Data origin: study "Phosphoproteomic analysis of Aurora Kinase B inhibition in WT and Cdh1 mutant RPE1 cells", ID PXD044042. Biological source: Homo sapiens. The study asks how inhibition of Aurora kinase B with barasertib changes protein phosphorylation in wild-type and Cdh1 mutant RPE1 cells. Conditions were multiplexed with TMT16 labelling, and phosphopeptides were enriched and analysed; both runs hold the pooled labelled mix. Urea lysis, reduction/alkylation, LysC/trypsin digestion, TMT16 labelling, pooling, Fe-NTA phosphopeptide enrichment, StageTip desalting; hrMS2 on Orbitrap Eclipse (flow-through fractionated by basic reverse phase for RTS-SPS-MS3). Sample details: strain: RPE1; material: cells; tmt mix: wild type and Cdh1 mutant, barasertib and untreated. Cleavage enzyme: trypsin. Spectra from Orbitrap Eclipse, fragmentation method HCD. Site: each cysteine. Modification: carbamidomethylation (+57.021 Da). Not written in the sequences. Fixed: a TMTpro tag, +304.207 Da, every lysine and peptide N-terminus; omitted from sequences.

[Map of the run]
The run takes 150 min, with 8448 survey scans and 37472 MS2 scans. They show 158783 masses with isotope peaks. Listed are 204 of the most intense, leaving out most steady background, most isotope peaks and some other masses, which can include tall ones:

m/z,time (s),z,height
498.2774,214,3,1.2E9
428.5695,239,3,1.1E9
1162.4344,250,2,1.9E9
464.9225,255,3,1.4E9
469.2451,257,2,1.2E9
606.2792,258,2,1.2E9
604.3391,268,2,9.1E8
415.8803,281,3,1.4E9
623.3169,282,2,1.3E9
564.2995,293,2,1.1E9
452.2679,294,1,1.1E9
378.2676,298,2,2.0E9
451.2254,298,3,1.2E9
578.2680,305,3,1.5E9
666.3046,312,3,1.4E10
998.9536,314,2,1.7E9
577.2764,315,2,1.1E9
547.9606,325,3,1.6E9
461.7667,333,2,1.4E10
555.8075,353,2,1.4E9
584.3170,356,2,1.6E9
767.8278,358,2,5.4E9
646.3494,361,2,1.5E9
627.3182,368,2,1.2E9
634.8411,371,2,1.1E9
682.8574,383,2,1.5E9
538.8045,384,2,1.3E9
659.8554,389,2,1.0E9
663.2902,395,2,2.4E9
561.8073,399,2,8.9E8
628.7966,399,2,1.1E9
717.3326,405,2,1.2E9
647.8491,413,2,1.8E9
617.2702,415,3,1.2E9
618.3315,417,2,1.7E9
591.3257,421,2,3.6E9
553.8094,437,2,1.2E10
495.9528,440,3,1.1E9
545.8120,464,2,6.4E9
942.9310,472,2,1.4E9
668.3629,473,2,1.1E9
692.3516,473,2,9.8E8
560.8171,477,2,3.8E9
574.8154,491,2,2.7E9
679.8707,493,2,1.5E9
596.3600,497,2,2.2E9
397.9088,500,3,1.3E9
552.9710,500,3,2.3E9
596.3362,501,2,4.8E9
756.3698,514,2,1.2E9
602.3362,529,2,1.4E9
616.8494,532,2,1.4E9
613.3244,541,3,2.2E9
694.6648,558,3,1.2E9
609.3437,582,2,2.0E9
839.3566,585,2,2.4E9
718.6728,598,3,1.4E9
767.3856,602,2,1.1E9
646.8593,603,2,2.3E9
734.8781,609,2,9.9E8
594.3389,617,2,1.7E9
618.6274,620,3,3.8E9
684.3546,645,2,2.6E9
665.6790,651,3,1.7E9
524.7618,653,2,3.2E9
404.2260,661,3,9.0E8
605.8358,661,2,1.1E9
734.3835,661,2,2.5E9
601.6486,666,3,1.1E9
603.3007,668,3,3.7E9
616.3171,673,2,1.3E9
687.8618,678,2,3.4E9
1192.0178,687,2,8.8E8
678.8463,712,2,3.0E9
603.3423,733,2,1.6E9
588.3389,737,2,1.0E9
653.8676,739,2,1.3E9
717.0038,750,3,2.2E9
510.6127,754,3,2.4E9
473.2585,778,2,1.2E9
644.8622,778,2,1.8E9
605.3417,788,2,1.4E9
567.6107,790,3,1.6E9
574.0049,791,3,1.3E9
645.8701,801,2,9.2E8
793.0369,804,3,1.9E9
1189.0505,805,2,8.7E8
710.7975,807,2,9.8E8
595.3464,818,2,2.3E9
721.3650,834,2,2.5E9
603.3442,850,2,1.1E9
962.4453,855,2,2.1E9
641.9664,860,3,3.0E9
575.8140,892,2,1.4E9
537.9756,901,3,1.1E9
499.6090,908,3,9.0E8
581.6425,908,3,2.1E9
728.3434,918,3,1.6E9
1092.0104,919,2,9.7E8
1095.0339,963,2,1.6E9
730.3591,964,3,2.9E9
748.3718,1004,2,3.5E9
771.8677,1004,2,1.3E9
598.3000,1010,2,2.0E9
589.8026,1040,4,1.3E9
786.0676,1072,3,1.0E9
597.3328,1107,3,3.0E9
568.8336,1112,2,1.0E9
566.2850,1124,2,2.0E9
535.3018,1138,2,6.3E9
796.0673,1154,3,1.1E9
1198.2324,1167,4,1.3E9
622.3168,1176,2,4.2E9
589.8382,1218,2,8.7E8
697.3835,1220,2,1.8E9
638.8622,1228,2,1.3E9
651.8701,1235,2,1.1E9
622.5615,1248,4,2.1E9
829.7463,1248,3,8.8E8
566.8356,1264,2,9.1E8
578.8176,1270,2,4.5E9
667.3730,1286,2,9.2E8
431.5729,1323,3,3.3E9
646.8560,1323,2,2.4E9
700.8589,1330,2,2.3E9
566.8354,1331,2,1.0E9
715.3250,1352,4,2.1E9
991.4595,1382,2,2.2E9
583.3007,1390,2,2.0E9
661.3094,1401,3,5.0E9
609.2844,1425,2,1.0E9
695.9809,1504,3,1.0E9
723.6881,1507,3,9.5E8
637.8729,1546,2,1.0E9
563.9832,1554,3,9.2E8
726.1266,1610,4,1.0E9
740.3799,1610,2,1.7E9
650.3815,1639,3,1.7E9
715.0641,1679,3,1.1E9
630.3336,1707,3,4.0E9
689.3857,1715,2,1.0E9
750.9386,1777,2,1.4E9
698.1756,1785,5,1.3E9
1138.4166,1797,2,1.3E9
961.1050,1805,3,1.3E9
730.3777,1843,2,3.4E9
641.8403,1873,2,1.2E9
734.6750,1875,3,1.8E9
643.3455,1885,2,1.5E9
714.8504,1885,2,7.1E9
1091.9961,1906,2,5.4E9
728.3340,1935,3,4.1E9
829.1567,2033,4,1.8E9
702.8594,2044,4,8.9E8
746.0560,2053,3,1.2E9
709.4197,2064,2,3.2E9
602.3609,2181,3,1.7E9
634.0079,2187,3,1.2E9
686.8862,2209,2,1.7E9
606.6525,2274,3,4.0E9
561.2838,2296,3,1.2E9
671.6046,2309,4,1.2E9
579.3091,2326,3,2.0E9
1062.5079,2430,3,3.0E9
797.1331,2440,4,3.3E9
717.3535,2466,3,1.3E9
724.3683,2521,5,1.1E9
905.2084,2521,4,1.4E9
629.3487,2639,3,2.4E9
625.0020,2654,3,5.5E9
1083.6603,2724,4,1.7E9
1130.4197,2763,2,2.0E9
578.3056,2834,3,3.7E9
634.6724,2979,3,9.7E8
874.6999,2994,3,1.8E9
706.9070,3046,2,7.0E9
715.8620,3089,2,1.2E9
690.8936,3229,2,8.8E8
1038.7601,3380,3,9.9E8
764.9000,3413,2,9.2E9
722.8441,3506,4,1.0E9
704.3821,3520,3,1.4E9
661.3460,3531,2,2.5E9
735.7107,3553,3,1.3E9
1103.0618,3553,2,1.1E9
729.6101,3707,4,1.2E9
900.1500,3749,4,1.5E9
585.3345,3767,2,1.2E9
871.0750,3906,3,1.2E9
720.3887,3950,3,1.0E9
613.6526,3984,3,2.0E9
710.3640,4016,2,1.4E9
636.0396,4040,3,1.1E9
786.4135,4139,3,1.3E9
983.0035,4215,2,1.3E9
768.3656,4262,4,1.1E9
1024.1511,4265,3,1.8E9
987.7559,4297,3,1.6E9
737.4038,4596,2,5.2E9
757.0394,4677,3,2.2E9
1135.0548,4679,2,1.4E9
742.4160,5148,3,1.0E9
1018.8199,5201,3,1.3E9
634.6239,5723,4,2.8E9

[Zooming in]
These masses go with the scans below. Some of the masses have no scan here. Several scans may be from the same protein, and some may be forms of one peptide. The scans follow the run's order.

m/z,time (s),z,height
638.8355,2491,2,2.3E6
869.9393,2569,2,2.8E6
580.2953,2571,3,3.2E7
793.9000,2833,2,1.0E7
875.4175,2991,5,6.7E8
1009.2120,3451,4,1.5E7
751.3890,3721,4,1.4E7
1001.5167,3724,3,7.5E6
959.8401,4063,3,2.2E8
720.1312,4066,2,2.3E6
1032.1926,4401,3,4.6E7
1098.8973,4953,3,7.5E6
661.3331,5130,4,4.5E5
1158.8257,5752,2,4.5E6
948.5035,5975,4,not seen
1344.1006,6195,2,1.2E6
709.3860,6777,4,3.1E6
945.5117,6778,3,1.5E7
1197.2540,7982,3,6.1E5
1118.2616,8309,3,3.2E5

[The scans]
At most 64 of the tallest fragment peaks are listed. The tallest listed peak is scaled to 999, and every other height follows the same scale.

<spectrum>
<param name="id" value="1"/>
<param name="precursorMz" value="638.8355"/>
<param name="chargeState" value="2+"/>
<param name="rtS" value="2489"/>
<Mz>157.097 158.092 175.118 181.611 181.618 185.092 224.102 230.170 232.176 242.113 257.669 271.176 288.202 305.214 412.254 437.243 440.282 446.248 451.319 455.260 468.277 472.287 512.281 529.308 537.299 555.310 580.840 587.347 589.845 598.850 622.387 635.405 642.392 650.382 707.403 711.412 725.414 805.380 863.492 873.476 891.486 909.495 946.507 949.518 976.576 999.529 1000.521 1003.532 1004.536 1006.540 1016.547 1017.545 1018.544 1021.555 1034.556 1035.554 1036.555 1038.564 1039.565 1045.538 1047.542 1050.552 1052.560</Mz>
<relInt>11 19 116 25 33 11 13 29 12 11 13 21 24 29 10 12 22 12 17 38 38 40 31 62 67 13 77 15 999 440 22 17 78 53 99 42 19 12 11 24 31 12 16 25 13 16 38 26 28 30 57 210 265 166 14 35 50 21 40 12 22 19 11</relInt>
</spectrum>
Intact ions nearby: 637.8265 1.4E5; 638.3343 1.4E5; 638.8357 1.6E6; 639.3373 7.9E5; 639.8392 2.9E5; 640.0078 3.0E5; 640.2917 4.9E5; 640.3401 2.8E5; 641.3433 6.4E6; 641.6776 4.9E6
Assignment: YS[+79.9663]LGPSLR - very high, 99%
Protein: Inositol 1,4,5-trisphosphate-gated calcium channel ITPR3 (ITPR3, Q14573)
Matched peaks: y1 +R 175.118; y2 +L 288.202; y4 +PS 472.287; y5 +G 529.308; y6 +L 642.392; b1 +Y 468.277; b4 +S[+79.9663]LG 805.380; y1-17 158.092; y2-17 271.176; y4-17 455.260; y5-17 512.281; y7-98 711.412; b2-98 537.299; b3-98 650.382; b4-98 707.403; b6-98 891.486; a1 440.282; parent-98(2+) 589.845; PS-28 internal 157.097; PS internal 185.092; GPS-18 internal 224.102; GPS internal 242.113; intact tag 305.214

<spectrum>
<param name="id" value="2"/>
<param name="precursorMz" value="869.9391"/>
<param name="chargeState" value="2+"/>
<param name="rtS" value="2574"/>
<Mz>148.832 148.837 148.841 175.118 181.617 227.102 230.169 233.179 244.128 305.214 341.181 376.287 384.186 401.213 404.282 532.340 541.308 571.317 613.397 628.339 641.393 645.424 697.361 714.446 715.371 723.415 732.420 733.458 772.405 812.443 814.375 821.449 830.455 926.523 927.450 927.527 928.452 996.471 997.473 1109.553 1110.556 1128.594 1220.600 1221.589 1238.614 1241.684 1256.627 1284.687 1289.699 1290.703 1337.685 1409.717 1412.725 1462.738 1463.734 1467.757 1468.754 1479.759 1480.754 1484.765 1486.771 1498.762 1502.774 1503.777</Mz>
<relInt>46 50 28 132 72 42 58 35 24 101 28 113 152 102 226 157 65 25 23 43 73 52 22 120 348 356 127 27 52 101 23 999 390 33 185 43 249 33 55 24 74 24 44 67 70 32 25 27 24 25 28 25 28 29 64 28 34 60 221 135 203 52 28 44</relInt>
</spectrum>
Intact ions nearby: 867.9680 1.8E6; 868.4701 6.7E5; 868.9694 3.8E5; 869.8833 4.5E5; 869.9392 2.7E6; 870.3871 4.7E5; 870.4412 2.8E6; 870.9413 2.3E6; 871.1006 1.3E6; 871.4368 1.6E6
Assignment: VQIS[+79.9663]PDSGGLPER - very high, 99%
Protein: Far upstream element-binding protein 2 (KHSRP, Q92945)
Matched peaks: y1 +R 175.118; y3 +PE 401.213; y5 +GL 571.317; y6 +G 628.339; y7 +S 715.371; y9 +PD 927.450; b1 +V 404.282; b2 +Q 532.340; b3 +I 645.424; y3-17 384.186; y7-18 697.361; y10-98 996.471; y11-98 1109.553; b4-98 714.446; b6-98 926.523; a1 376.287; intact tag 305.214

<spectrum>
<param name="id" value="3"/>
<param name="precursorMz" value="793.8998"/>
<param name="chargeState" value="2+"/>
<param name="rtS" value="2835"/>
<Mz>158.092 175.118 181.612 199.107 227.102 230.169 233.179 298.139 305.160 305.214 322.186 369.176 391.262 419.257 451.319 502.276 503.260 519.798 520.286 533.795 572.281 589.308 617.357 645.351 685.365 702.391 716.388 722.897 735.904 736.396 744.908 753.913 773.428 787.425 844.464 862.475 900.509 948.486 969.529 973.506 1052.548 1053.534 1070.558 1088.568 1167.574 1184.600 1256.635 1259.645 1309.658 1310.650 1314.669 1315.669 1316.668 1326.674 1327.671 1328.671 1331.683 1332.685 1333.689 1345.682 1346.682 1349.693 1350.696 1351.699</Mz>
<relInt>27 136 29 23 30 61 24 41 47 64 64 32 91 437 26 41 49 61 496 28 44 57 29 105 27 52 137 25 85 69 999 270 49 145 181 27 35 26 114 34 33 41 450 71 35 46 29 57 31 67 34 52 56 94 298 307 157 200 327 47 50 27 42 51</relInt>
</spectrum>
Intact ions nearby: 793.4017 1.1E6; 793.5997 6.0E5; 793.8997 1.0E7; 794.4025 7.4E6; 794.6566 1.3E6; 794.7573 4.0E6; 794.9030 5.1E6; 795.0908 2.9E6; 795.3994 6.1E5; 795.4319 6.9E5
Assignment: NPEAALS[+79.9663]PTFR - very high, 99%
Protein: N(6)-adenosine-methyltransferase catalytic subunit METTL3 (METTL3, Q86U44)
Matched peaks: y1 +R 175.118; y2 +F 322.186; y4 +PT 520.286; b1 +N 419.257; b3 +PE 645.351; b4 +A 716.388; b5 +A 787.425; b6 +L 900.509; y1-17 158.092; y2-17 305.160; y4-18 502.276; y4-17 503.260; y5-98 589.308; y6-98 702.391; y7-98 773.428; y8-98 844.464; y9-98 973.506; y10-98 1070.558; b7-98 969.529; a1 391.262; a3 617.357; parent-98(2+) 744.908; PT internal 199.107; PE internal 227.102; PEA internal 298.139; PEAA internal 369.176; intact tag 305.214

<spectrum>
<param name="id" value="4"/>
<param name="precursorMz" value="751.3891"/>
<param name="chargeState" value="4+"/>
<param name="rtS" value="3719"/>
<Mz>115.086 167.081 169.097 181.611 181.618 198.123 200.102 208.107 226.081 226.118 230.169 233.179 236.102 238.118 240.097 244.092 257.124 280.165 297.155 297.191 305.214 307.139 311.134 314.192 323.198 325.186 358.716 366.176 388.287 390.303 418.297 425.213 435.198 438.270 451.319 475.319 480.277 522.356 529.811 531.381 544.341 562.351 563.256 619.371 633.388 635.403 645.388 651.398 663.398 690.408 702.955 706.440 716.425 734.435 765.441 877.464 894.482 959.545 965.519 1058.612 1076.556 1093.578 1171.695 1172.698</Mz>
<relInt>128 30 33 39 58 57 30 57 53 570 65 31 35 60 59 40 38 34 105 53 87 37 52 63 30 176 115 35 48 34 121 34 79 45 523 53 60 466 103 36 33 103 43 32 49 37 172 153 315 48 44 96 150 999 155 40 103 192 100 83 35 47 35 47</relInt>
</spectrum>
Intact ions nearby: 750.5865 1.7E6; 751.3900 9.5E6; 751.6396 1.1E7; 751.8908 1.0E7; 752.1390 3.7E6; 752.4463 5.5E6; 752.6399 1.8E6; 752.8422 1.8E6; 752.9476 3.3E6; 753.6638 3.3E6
Assignment: LGSTAPQVLSTSS[+79.9663]PAQQAENEAK - low, 60%; alternatively LGSTAPQVLS[+79.9663]TSSPAQQAENEAK - very low, 15%; alternatively LGSTAPQVLSTS[+79.9663]SPAQQAENEAK - very low, 15%; alternatively LGSTAPQVLST[+79.9663]SSPAQQAENEAK - very low, 5%
Protein: NSFL1 cofactor p47 (NSFL1C, Q9UNZ2)
Matched peaks (best match): y1 +K 451.319; y2 +A 522.356; y3 +E 651.398; y4 +N 765.441; y5 +E 894.482; y6 +A 965.519; y7 +Q 1093.578; b1 +L 418.297; b2 +G 475.319; b3 +S 562.351; b4 +T 663.398; b5 +A 734.435; b7 +PQ 959.545; b8 +V 1058.612; b9 +L 1171.695; y3-18 633.388; y5-17 877.464; y7-17 1076.556; b3-18 544.341; b4-18 645.388; b5-18 716.425; a1 390.303; a4 635.403; a5 706.440; AP internal 169.097; PQ-28 internal 198.123; AQ internal 200.102; EN-18 internal 226.081; PQ internal 226.118; EN internal 244.092; QQ internal 257.124; APQ internal 297.155; PQV internal 325.186; PAQQ internal 425.213; PQVL internal 438.270; intact tag 305.214; b9+i 1172.698

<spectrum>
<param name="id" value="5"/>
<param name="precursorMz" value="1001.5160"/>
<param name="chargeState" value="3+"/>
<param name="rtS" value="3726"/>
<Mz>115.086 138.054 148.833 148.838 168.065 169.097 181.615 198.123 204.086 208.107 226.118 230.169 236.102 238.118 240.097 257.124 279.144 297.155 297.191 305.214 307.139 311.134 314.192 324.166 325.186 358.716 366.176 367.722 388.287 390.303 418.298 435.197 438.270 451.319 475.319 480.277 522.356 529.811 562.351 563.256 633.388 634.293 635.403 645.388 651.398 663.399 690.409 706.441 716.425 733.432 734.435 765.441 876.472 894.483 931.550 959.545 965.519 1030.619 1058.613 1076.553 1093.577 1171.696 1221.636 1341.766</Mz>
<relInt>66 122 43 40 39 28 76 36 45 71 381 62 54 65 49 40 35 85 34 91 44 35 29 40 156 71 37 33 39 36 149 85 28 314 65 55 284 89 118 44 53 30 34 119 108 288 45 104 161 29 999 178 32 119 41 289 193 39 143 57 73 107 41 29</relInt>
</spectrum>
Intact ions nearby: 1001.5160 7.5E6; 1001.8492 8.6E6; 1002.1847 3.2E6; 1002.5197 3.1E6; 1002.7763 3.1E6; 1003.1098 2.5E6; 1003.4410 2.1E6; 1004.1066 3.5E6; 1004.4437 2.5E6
Assignment: LGSTAPQVLSTSS[+79.9663]PAQQAENEAK - low, 60%; alternatively LGSTAPQVLS[+79.9663]TSSPAQQAENEAK - very low, 20%; alternatively LGSTAPQVLSTS[+79.9663]SPAQQAENEAK - very low, 10%; alternatively LGSTAPQVLST[+79.9663]SSPAQQAENEAK - very low, 10%
Protein: NSFL1 cofactor p47 (NSFL1C, Q9UNZ2)
Matched peaks (best match): y1 +K 451.319; y2 +A 522.356; y3 +E 651.398; y4 +N 765.441; y5 +E 894.483; y6 +A 965.519; y7 +Q 1093.577; y8 +Q 1221.636; b1 +L 418.298; b2 +G 475.319; b3 +S 562.351; b4 +T 663.399; b5 +A 734.435; b7 +PQ 959.545; b8 +V 1058.613; b9 +L 1171.696; y3-18 633.388; y5-18 876.472; y7-17 1076.553; b4-18 645.388; b5-18 716.425; b11-18 1341.766; a1 390.303; a4 635.403; a5 706.441; a7 931.550; a8 1030.619; AP internal 169.097; PQ-28 internal 198.123; PQ internal 226.118; QQ internal 257.124; APQ internal 297.155; PQV internal 325.186; PQVL internal 438.270; intact tag 305.214

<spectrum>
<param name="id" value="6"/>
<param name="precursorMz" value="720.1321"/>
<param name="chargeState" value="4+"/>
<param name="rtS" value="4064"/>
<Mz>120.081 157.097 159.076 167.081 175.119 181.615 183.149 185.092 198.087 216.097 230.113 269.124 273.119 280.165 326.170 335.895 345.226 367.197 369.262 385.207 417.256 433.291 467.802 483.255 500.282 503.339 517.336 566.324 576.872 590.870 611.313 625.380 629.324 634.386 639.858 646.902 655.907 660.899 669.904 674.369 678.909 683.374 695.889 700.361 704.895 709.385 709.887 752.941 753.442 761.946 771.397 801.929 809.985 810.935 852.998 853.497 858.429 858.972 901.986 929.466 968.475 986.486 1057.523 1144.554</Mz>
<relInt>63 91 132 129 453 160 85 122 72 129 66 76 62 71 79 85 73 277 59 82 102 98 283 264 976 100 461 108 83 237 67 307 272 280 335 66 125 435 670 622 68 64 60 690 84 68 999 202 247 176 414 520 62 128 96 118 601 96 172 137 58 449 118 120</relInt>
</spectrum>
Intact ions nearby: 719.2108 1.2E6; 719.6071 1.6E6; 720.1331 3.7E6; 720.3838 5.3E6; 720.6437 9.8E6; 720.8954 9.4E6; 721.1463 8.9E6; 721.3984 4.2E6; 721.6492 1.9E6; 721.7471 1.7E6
Assignment: KQS[+79.9663]VFSAPSLSAGASAAEPLDR - very high, 99%
Protein: Inositol 1,4,5-trisphosphate-gated calcium channel ITPR3 (ITPR3, Q14573)
Matched peaks: y1 +R 175.119; y4 +PLD 500.282; y5 +E 629.324; y6 +A 700.361; y7 +A 771.397; y8 +S 858.429; y9 +A 929.466; y10 +G 986.486; y11 +A 1057.523; y12 +S 1144.554; b1(2+) +K 369.262; b2(2+) +Q 433.291; b4(2+) +S[+79.9663]V 566.324; b5(2+) +F 639.858; b6(2+) +S 683.374; b9(2+) +APS 810.935; y2-17 273.119; y4-17 483.255; y5-18 611.313; y10-18 968.475; b3-98(2+) 467.802; b4-98(2+) 517.336; b5-98(2+) 590.870; b6-98(2+) 634.386; b6-18(2+) 674.369; b7-98(2+) 669.904; b7-18(2+) 709.887; b9-98(2+) 761.946; b9-18(2+) 801.929; b11-18(2+) 901.986; PS-28 internal 157.097; SA internal 159.076; PS-18 internal 167.081; PS internal 185.092; SAG-18 internal 198.087; SAG internal 216.097; ASA internal 230.113; PLD internal 326.170; PSLS internal 385.207; F immonium 120.081

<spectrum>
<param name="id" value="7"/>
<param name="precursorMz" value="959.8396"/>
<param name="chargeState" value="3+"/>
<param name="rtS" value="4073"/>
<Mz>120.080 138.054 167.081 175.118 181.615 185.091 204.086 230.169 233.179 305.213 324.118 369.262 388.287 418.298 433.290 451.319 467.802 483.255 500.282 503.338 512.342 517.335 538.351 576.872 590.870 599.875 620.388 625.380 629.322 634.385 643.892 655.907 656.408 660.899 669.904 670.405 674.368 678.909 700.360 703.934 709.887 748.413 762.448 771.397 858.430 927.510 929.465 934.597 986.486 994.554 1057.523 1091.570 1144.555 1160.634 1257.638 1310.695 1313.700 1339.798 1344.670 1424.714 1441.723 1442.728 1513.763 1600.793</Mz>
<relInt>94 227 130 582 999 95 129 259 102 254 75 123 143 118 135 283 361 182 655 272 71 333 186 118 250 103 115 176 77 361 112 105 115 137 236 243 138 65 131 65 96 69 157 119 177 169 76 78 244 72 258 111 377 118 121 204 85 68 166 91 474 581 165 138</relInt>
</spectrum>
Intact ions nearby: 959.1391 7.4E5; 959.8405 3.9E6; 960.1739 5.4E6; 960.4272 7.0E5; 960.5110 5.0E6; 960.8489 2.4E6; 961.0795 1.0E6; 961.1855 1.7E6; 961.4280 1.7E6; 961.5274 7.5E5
Same neutral mass as scan 6, at another charge and at about the same time. Recurring here: that scan's y5, y6, y7, y8, y9, y10, y11 and y12.
Assignment: KQS[+79.9663]VFSAPSLSAGASAAEPLDR - very high, 98%
Protein: Inositol 1,4,5-trisphosphate-gated calcium channel ITPR3 (ITPR3, Q14573)
Matched peaks: y1 +R 175.118; y4 +PLD 500.282; y5 +E 629.322; y6 +A 700.360; y7 +A 771.397; y8 +S 858.430; y9 +A 929.465; y10 +G 986.486; y11 +A 1057.523; y12 +S 1144.555; y13 +L 1257.638; y14 +S 1344.670; y15 +P 1441.723; b1(2+) +K 369.262; b2(2+) +Q 433.290; y4-17 483.255; b3-98 934.597; b3-98(2+) 467.802; b4-98(2+) 517.335; b5-98(2+) 590.870; b6-98(2+) 634.385; b6-18(2+) 674.368; b7-98(2+) 669.904; b7-18(2+) 709.887; PS-18 internal 167.081; PS internal 185.091; F immonium 120.080; intact tag 305.213; b7-98(2+)+i 670.405; y15+i 1442.728

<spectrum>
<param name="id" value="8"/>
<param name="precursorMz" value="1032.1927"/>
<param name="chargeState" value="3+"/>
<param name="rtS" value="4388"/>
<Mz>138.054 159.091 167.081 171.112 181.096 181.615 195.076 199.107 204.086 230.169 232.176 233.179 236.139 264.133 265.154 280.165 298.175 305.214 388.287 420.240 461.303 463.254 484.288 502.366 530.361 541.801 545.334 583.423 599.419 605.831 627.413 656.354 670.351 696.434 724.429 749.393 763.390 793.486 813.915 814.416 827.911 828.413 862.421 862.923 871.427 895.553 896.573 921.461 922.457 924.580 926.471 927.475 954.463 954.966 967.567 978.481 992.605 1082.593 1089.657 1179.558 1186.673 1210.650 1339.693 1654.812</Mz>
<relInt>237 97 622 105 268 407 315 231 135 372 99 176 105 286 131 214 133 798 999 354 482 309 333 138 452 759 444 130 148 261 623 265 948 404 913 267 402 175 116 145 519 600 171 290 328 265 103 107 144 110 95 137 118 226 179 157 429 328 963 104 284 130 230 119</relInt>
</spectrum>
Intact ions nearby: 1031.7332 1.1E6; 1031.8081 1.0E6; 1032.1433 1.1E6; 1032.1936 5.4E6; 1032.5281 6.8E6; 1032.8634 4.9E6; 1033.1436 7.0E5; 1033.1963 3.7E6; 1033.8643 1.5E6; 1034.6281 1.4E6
Assignment: DKDDQEWESPS[+79.9663]PPKPTVF - moderate, 65%; alternatively DKDDQEWES[+79.9663]PSPPKPTVF - very low, 35%
Protein: Death-associated protein 1 (DAP, P51397)
Matched peaks (best match): y2 +VF 265.154; y4 +PT 463.254; y5 +K 895.553; y6 +P 992.605; y7 +P 1089.657; y7(2+) 545.334; b1 +D 420.240; b3 +KD 967.567; b3(2+) 484.288; b4 +D 1082.593; b4(2+) 541.801; b5 +Q 1210.650; b5(2+) 605.831; b6 +E 1339.693; b6(2+) 670.351; b7(2+) +W 763.390; b8 +E 1654.812; b8(2+) 827.911; b9(2+) +S 871.427; b9-18(2+) 862.421; b11-98(2+) 954.463; PT-28 internal 171.112; PT-18 internal 181.096; PT internal 199.107; PTV-18 internal 280.165; PTV internal 298.175; PK-28 internal 502.366; PK internal 530.361; PPK internal 627.413; PPKPTV internal 924.580; W immonium 159.091; intact tag 305.214; b8(2+)+i 828.413; b9-18(2+)+i 862.923; b11-98(2+)+i 954.966

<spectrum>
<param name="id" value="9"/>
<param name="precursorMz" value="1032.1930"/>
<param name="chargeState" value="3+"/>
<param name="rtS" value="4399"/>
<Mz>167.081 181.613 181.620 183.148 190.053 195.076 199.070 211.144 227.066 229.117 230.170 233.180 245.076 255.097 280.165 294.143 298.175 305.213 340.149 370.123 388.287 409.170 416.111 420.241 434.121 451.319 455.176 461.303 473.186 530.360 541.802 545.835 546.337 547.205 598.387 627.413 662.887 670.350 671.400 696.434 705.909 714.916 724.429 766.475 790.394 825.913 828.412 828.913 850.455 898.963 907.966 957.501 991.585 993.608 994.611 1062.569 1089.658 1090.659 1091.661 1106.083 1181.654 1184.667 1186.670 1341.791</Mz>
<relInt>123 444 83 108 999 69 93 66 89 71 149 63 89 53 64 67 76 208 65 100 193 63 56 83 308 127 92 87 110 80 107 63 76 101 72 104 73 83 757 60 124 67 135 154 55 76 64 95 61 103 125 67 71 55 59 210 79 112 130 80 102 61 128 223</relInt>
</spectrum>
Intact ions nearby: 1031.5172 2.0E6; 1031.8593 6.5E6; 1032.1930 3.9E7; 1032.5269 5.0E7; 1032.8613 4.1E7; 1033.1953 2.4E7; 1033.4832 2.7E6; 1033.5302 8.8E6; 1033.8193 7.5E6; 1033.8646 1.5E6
Assignment: DKDDQEWES[+79.9663]PSPPKPTVF - very low, 30%; alternatively DKDDQEWESPS[+79.9663]PPKPTVF - very low, 20%
Protein: Death-associated protein 1 (DAP, P51397), if the peptide is right
Matched peaks (best match): y7 1089.658; b1 +D 420.241; b4(2+) +KDD 541.802; b6(2+) +QE 670.350; intact tag 305.213

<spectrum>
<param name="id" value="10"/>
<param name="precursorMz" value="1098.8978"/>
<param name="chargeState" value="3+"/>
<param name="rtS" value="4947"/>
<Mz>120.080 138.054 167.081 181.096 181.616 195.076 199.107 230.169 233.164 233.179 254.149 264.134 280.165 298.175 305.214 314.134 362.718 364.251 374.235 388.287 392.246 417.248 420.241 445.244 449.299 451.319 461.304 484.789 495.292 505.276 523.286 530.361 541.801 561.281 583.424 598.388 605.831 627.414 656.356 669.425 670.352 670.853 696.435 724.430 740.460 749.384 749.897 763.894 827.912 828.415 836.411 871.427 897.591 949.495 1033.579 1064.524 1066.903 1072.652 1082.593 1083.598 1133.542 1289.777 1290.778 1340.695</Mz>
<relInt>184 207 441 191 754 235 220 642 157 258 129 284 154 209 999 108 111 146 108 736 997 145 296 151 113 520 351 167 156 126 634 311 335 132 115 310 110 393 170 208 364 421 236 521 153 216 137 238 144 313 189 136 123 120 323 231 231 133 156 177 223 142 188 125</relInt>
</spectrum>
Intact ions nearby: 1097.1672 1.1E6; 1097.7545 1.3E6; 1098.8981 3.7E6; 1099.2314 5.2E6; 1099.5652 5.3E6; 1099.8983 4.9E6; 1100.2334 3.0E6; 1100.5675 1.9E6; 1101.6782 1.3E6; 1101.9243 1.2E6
Assignment: DKDDQEWESPS[+79.9663]PPKPTVFIS - moderate, 75%; alternatively DKDDQEWES[+79.9663]PSPPKPTVFIS - very low, 5%
Protein: Death-associated protein 1 (DAP, P51397), if the peptide is right
Matched peaks (best match): y9 1289.777; b1 +D 420.241; b4 +KDD 1082.593; b4(2+) 541.801; b5(2+) +Q 605.831; b6(2+) +E 670.352; b8(2+) +WE 827.912; b9(2+) +S 871.427; a1 392.246; F immonium 120.080; intact tag 305.214; b6(2+)+i 670.853; b4+i 1083.598; y9+i 1290.778

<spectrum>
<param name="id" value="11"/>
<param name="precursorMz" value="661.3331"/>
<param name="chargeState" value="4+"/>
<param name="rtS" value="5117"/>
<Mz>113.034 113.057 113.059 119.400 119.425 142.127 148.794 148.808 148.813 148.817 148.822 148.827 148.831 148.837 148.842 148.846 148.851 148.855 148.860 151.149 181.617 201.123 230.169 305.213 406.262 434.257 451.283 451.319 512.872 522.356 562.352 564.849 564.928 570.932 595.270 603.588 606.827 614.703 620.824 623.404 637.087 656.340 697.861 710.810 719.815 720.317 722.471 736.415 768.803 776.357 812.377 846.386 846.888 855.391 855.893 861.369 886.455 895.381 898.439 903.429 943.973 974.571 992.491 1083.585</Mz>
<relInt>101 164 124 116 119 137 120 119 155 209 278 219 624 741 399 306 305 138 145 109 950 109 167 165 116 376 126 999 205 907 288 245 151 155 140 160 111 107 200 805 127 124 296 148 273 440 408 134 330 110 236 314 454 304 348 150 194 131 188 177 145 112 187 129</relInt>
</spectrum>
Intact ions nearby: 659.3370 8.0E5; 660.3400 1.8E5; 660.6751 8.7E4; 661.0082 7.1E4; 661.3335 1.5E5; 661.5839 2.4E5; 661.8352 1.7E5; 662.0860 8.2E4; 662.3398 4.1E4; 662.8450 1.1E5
Assignment: no reliable match

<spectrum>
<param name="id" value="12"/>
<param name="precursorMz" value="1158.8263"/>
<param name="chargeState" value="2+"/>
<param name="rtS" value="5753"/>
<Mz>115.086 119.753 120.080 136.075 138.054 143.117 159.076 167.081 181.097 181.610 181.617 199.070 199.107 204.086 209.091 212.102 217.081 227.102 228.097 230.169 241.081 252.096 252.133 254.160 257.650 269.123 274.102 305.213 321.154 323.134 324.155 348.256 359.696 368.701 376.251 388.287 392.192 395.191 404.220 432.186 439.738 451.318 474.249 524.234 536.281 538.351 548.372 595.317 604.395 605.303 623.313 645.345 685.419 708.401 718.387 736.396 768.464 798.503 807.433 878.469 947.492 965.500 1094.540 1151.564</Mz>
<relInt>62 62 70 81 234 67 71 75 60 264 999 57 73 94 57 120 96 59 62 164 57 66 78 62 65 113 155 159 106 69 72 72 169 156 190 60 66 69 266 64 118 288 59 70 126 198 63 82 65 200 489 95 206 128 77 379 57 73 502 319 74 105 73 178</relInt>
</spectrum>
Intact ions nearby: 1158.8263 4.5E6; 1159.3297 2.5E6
Assignment: none found

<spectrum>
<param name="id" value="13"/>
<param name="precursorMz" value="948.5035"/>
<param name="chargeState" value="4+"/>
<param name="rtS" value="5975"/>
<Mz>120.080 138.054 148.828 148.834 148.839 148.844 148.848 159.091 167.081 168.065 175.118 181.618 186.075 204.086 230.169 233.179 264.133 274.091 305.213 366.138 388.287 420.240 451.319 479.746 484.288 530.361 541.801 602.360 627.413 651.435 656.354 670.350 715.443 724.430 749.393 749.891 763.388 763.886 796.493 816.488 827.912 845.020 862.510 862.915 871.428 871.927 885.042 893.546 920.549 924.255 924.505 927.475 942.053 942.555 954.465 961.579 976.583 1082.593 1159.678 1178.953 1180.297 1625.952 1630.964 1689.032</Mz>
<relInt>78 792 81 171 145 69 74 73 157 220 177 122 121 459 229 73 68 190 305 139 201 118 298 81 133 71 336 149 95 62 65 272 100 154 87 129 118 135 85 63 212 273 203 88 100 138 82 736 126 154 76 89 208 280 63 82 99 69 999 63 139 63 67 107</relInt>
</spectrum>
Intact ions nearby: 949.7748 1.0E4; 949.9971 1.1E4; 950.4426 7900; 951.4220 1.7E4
Assignment: DKDDQEWESPS[+79.9663]PPKPTVFISGVIAR - very high, 98%
Protein: Death-associated protein 1 (DAP, P51397)
Matched peaks: y1 +R 175.118; y6 602.360; y7 +I 715.443; y8 +F 862.510; y9 +V 961.579; y11 +PT 1159.678; y12(2+) +K 796.493; y13 +P 1689.032; y13(2+) 845.020; y14(2+) +P 893.546; b1 +D 420.240; b3(2+) +KD 484.288; b4 +D 1082.593; b4(2+) 541.801; b6(2+) +QE 670.350; b7(2+) +W 763.388; b8(2+) +E 827.912; b9(2+) +S 871.428; y16-98(2+) 976.583; b9-17(2+) 862.915; b11-98(2+) 954.465; PK internal 530.361; PPK internal 627.413; F immonium 120.080; W immonium 159.091; intact tag 305.213; b7(2+)+i 763.886; b9(2+)+i 871.927

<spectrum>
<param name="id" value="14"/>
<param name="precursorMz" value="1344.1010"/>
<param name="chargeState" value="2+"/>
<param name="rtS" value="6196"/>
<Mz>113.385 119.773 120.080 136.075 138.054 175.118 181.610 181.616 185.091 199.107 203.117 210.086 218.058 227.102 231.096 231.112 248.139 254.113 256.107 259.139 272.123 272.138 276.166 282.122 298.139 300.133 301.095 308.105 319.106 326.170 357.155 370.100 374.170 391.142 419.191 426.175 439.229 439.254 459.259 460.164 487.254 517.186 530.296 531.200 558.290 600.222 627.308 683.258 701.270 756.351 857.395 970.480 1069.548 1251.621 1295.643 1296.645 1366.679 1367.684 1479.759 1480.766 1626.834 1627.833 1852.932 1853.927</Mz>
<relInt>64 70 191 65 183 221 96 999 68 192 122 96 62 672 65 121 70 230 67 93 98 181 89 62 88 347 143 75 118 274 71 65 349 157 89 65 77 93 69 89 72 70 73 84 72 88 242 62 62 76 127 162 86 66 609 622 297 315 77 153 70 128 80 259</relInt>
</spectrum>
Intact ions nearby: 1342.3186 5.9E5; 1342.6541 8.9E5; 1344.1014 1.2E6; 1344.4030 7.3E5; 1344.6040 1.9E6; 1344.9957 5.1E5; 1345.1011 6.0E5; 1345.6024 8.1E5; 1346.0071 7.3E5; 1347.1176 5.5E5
Assignment: no peptide assigned

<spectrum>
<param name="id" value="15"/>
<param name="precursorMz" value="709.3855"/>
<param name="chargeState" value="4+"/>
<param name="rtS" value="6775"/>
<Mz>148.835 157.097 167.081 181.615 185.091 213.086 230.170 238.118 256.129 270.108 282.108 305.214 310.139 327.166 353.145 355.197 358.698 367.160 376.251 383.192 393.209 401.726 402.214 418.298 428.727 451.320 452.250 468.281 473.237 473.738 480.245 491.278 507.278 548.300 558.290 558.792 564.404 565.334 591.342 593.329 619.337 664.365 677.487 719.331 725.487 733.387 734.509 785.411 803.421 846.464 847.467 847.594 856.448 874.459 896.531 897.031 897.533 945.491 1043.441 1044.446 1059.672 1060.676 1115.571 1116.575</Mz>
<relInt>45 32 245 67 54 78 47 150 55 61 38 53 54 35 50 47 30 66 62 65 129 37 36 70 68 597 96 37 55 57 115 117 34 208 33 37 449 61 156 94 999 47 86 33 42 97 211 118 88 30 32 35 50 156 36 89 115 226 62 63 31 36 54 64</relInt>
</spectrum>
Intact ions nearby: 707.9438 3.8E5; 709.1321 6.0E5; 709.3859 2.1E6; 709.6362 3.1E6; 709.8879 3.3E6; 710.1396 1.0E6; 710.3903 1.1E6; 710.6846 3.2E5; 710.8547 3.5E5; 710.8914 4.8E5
Assignment: ADGAPSAAPPDGLLAS[+79.9663]PDLGLLK - very high, 99%
Protein: Transcription factor JunD (JUND, P17535)
Matched peaks: y1 +K 451.320; y2 +L 564.404; y3 +L 677.487; y4 +G 734.509; y5 +L 847.594; y7 +PD 1059.672; b1 +A 376.251; b2 +D 491.278; b3 +G 548.300; b4 +A 619.337; b6 +PS 803.421; b7 +A 874.459; b8 +A 945.491; y15-98(2+) 896.531; b6-18 785.411; b7-18 856.448; a4 591.342; a7 846.464; PS-28 internal 157.097; PS-18 internal 167.081; PS internal 185.091; PD internal 213.086; APS-18 internal 238.118; APS internal 256.129; PDG internal 270.108; PPD internal 310.139; APSA internal 327.166; PPDG internal 367.160; PDGL internal 383.192; PPDGL internal 480.245; PPDGLL internal 593.329; intact tag 305.214; a7+i 847.467; y7+i 1060.676

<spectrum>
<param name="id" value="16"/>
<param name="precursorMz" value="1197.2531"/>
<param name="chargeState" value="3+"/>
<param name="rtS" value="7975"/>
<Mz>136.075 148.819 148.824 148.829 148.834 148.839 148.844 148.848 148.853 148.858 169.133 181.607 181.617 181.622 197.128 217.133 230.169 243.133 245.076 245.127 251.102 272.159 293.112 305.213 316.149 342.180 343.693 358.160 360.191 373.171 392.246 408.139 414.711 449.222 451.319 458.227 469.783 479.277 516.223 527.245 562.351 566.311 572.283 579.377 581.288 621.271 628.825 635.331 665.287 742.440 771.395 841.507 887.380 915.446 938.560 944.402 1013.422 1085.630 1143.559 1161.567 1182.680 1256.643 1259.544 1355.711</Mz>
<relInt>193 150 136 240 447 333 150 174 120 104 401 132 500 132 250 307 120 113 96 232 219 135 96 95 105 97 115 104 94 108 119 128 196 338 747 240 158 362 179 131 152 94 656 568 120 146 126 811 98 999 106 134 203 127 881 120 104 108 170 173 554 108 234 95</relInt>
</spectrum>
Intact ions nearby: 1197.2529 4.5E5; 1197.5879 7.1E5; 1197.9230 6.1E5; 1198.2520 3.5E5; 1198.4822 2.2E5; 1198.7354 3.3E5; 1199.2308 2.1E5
Assignment: SSSS[+79.9663]PGGSLDLVSALEDYEEPFPVYQK - very high, 98%
Protein: IQCJ-SCHIP1 readthrough transcript protein (IQCJ-SCHIP1, B3KU38) (or a close relative)
Matched peaks: y1 +K 451.319; y2 +Q 579.377; y3 +Y 742.440; y4 +V 841.507; y5 +P 938.560; y5(2+) 469.783; y6 +F 1085.630; y7 +P 1182.680; b1 +S 392.246; b2 +S 479.277; b3 +S 566.311; b6 +S[+79.9663]PG 887.380; b7 +G 944.402; b10 +SLD 1259.544; y2-17 562.351; y12-18(2+) 915.446; b4-98 635.331; b8-18 1013.422; b10-98 1161.567; PV-28 internal 169.133; PV internal 197.128; PF-28 internal 217.133; LE internal 243.133; ED internal 245.076; PF internal 245.127; SAL internal 272.159; YE internal 293.112; SLD internal 316.149; PFP internal 342.180; LED internal 358.160; PVY internal 360.191; GSLD internal 373.171; EDY internal 408.139; PGGSLD internal 527.245; Y immonium 136.075; intact tag 305.213

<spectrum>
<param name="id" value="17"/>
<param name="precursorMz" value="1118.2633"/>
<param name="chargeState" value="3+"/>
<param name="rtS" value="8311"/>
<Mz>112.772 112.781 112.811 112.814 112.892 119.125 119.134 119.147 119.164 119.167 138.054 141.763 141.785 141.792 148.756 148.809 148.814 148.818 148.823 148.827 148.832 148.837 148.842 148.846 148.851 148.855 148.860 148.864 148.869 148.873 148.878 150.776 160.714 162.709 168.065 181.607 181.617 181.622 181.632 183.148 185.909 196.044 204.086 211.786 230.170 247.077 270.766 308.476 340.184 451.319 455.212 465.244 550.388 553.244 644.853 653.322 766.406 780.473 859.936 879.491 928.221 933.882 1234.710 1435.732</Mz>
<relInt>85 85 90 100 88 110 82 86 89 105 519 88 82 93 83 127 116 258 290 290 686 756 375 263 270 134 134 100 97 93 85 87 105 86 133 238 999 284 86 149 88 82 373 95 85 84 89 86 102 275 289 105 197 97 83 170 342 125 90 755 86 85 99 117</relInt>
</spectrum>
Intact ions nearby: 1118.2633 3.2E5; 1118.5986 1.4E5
Assignment: CTSLLPLEDVVSVVTHEDCITEVK picked at isotope +1 - high, 90%
Protein: Inositol 1,4,5-trisphosphate-gated calcium channel ITPR3 (ITPR3, Q14573)
Matched peaks: y1 +K 451.319; y2 +V 550.388; y4 +TE 780.473; b1 +C 465.244; b3 +TS 653.322; b4 +L 766.406; b5 +L 879.491

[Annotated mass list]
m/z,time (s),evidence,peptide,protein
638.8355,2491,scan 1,YS[+79.9663]LGPSLR,ITPR3
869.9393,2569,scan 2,VQIS[+79.9663]PDSGGLPER,KHSRP
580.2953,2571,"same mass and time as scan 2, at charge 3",VQIS[+79.9663]PDSGGLPER,KHSRP
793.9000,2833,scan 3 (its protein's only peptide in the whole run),NPEAALS[+79.9663]PTFR,METTL3 (rests on one peptide)
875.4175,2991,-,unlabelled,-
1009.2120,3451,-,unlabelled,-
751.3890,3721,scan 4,LGSTAPQVLSTSS[+79.9663]PAQQAENEAK (site uncertain),NSFL1C
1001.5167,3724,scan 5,LGSTAPQVLSTSS[+79.9663]PAQQAENEAK (site uncertain),NSFL1C
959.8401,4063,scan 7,KQS[+79.9663]VFSAPSLSAGASAAEPLDR,ITPR3
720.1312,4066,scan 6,KQS[+79.9663]VFSAPSLSAGASAAEPLDR,ITPR3
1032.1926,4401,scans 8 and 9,DKDDQEWESPS[+79.9663]PPKPTVF (site uncertain),DAP
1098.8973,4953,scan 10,DKDDQEWESPS[+79.9663]PPKPTVFIS (uncertain),"DAP, if the peptide is right"
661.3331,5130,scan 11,unlabelled,-
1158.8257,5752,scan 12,unlabelled,-
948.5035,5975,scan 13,DKDDQEWESPS[+79.9663]PPKPTVFISGVIAR,DAP
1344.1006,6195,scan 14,unlabelled,-
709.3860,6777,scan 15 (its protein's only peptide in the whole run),ADGAPSAAPPDGLLAS[+79.9663]PDLGLLK,JUND (rests on one peptide)
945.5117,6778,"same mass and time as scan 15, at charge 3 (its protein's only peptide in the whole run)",ADGAPSAAPPDGLLAS[+79.9663]PDLGLLK,JUND (rests on one peptide)
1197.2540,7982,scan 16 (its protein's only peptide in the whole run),SSSS[+79.9663]PGGSLDLVSALEDYEEPFPVYQK,IQCJ-SCHIP1 (or a close relative) (rests on one peptide)
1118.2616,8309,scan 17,CTSLLPLEDVVSVVTHEDCITEVK picked at isotope +1,ITPR3

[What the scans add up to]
- Scans 1, 6, 7 and 17: 3 peptides of Inositol 1,4,5-trisphosphate-gated calcium channel ITPR3 (ITPR3, Q14573). These scans cover residues 932-953, 1387-1410 and 1842-1849 of its 2671 residues.
- Scans 8 and 13: 2 peptides of Death-associated protein 1 (DAP, P51397). These scans cover residues 41-65 of its 102 residues. Scans 9 and 10 may belong here too.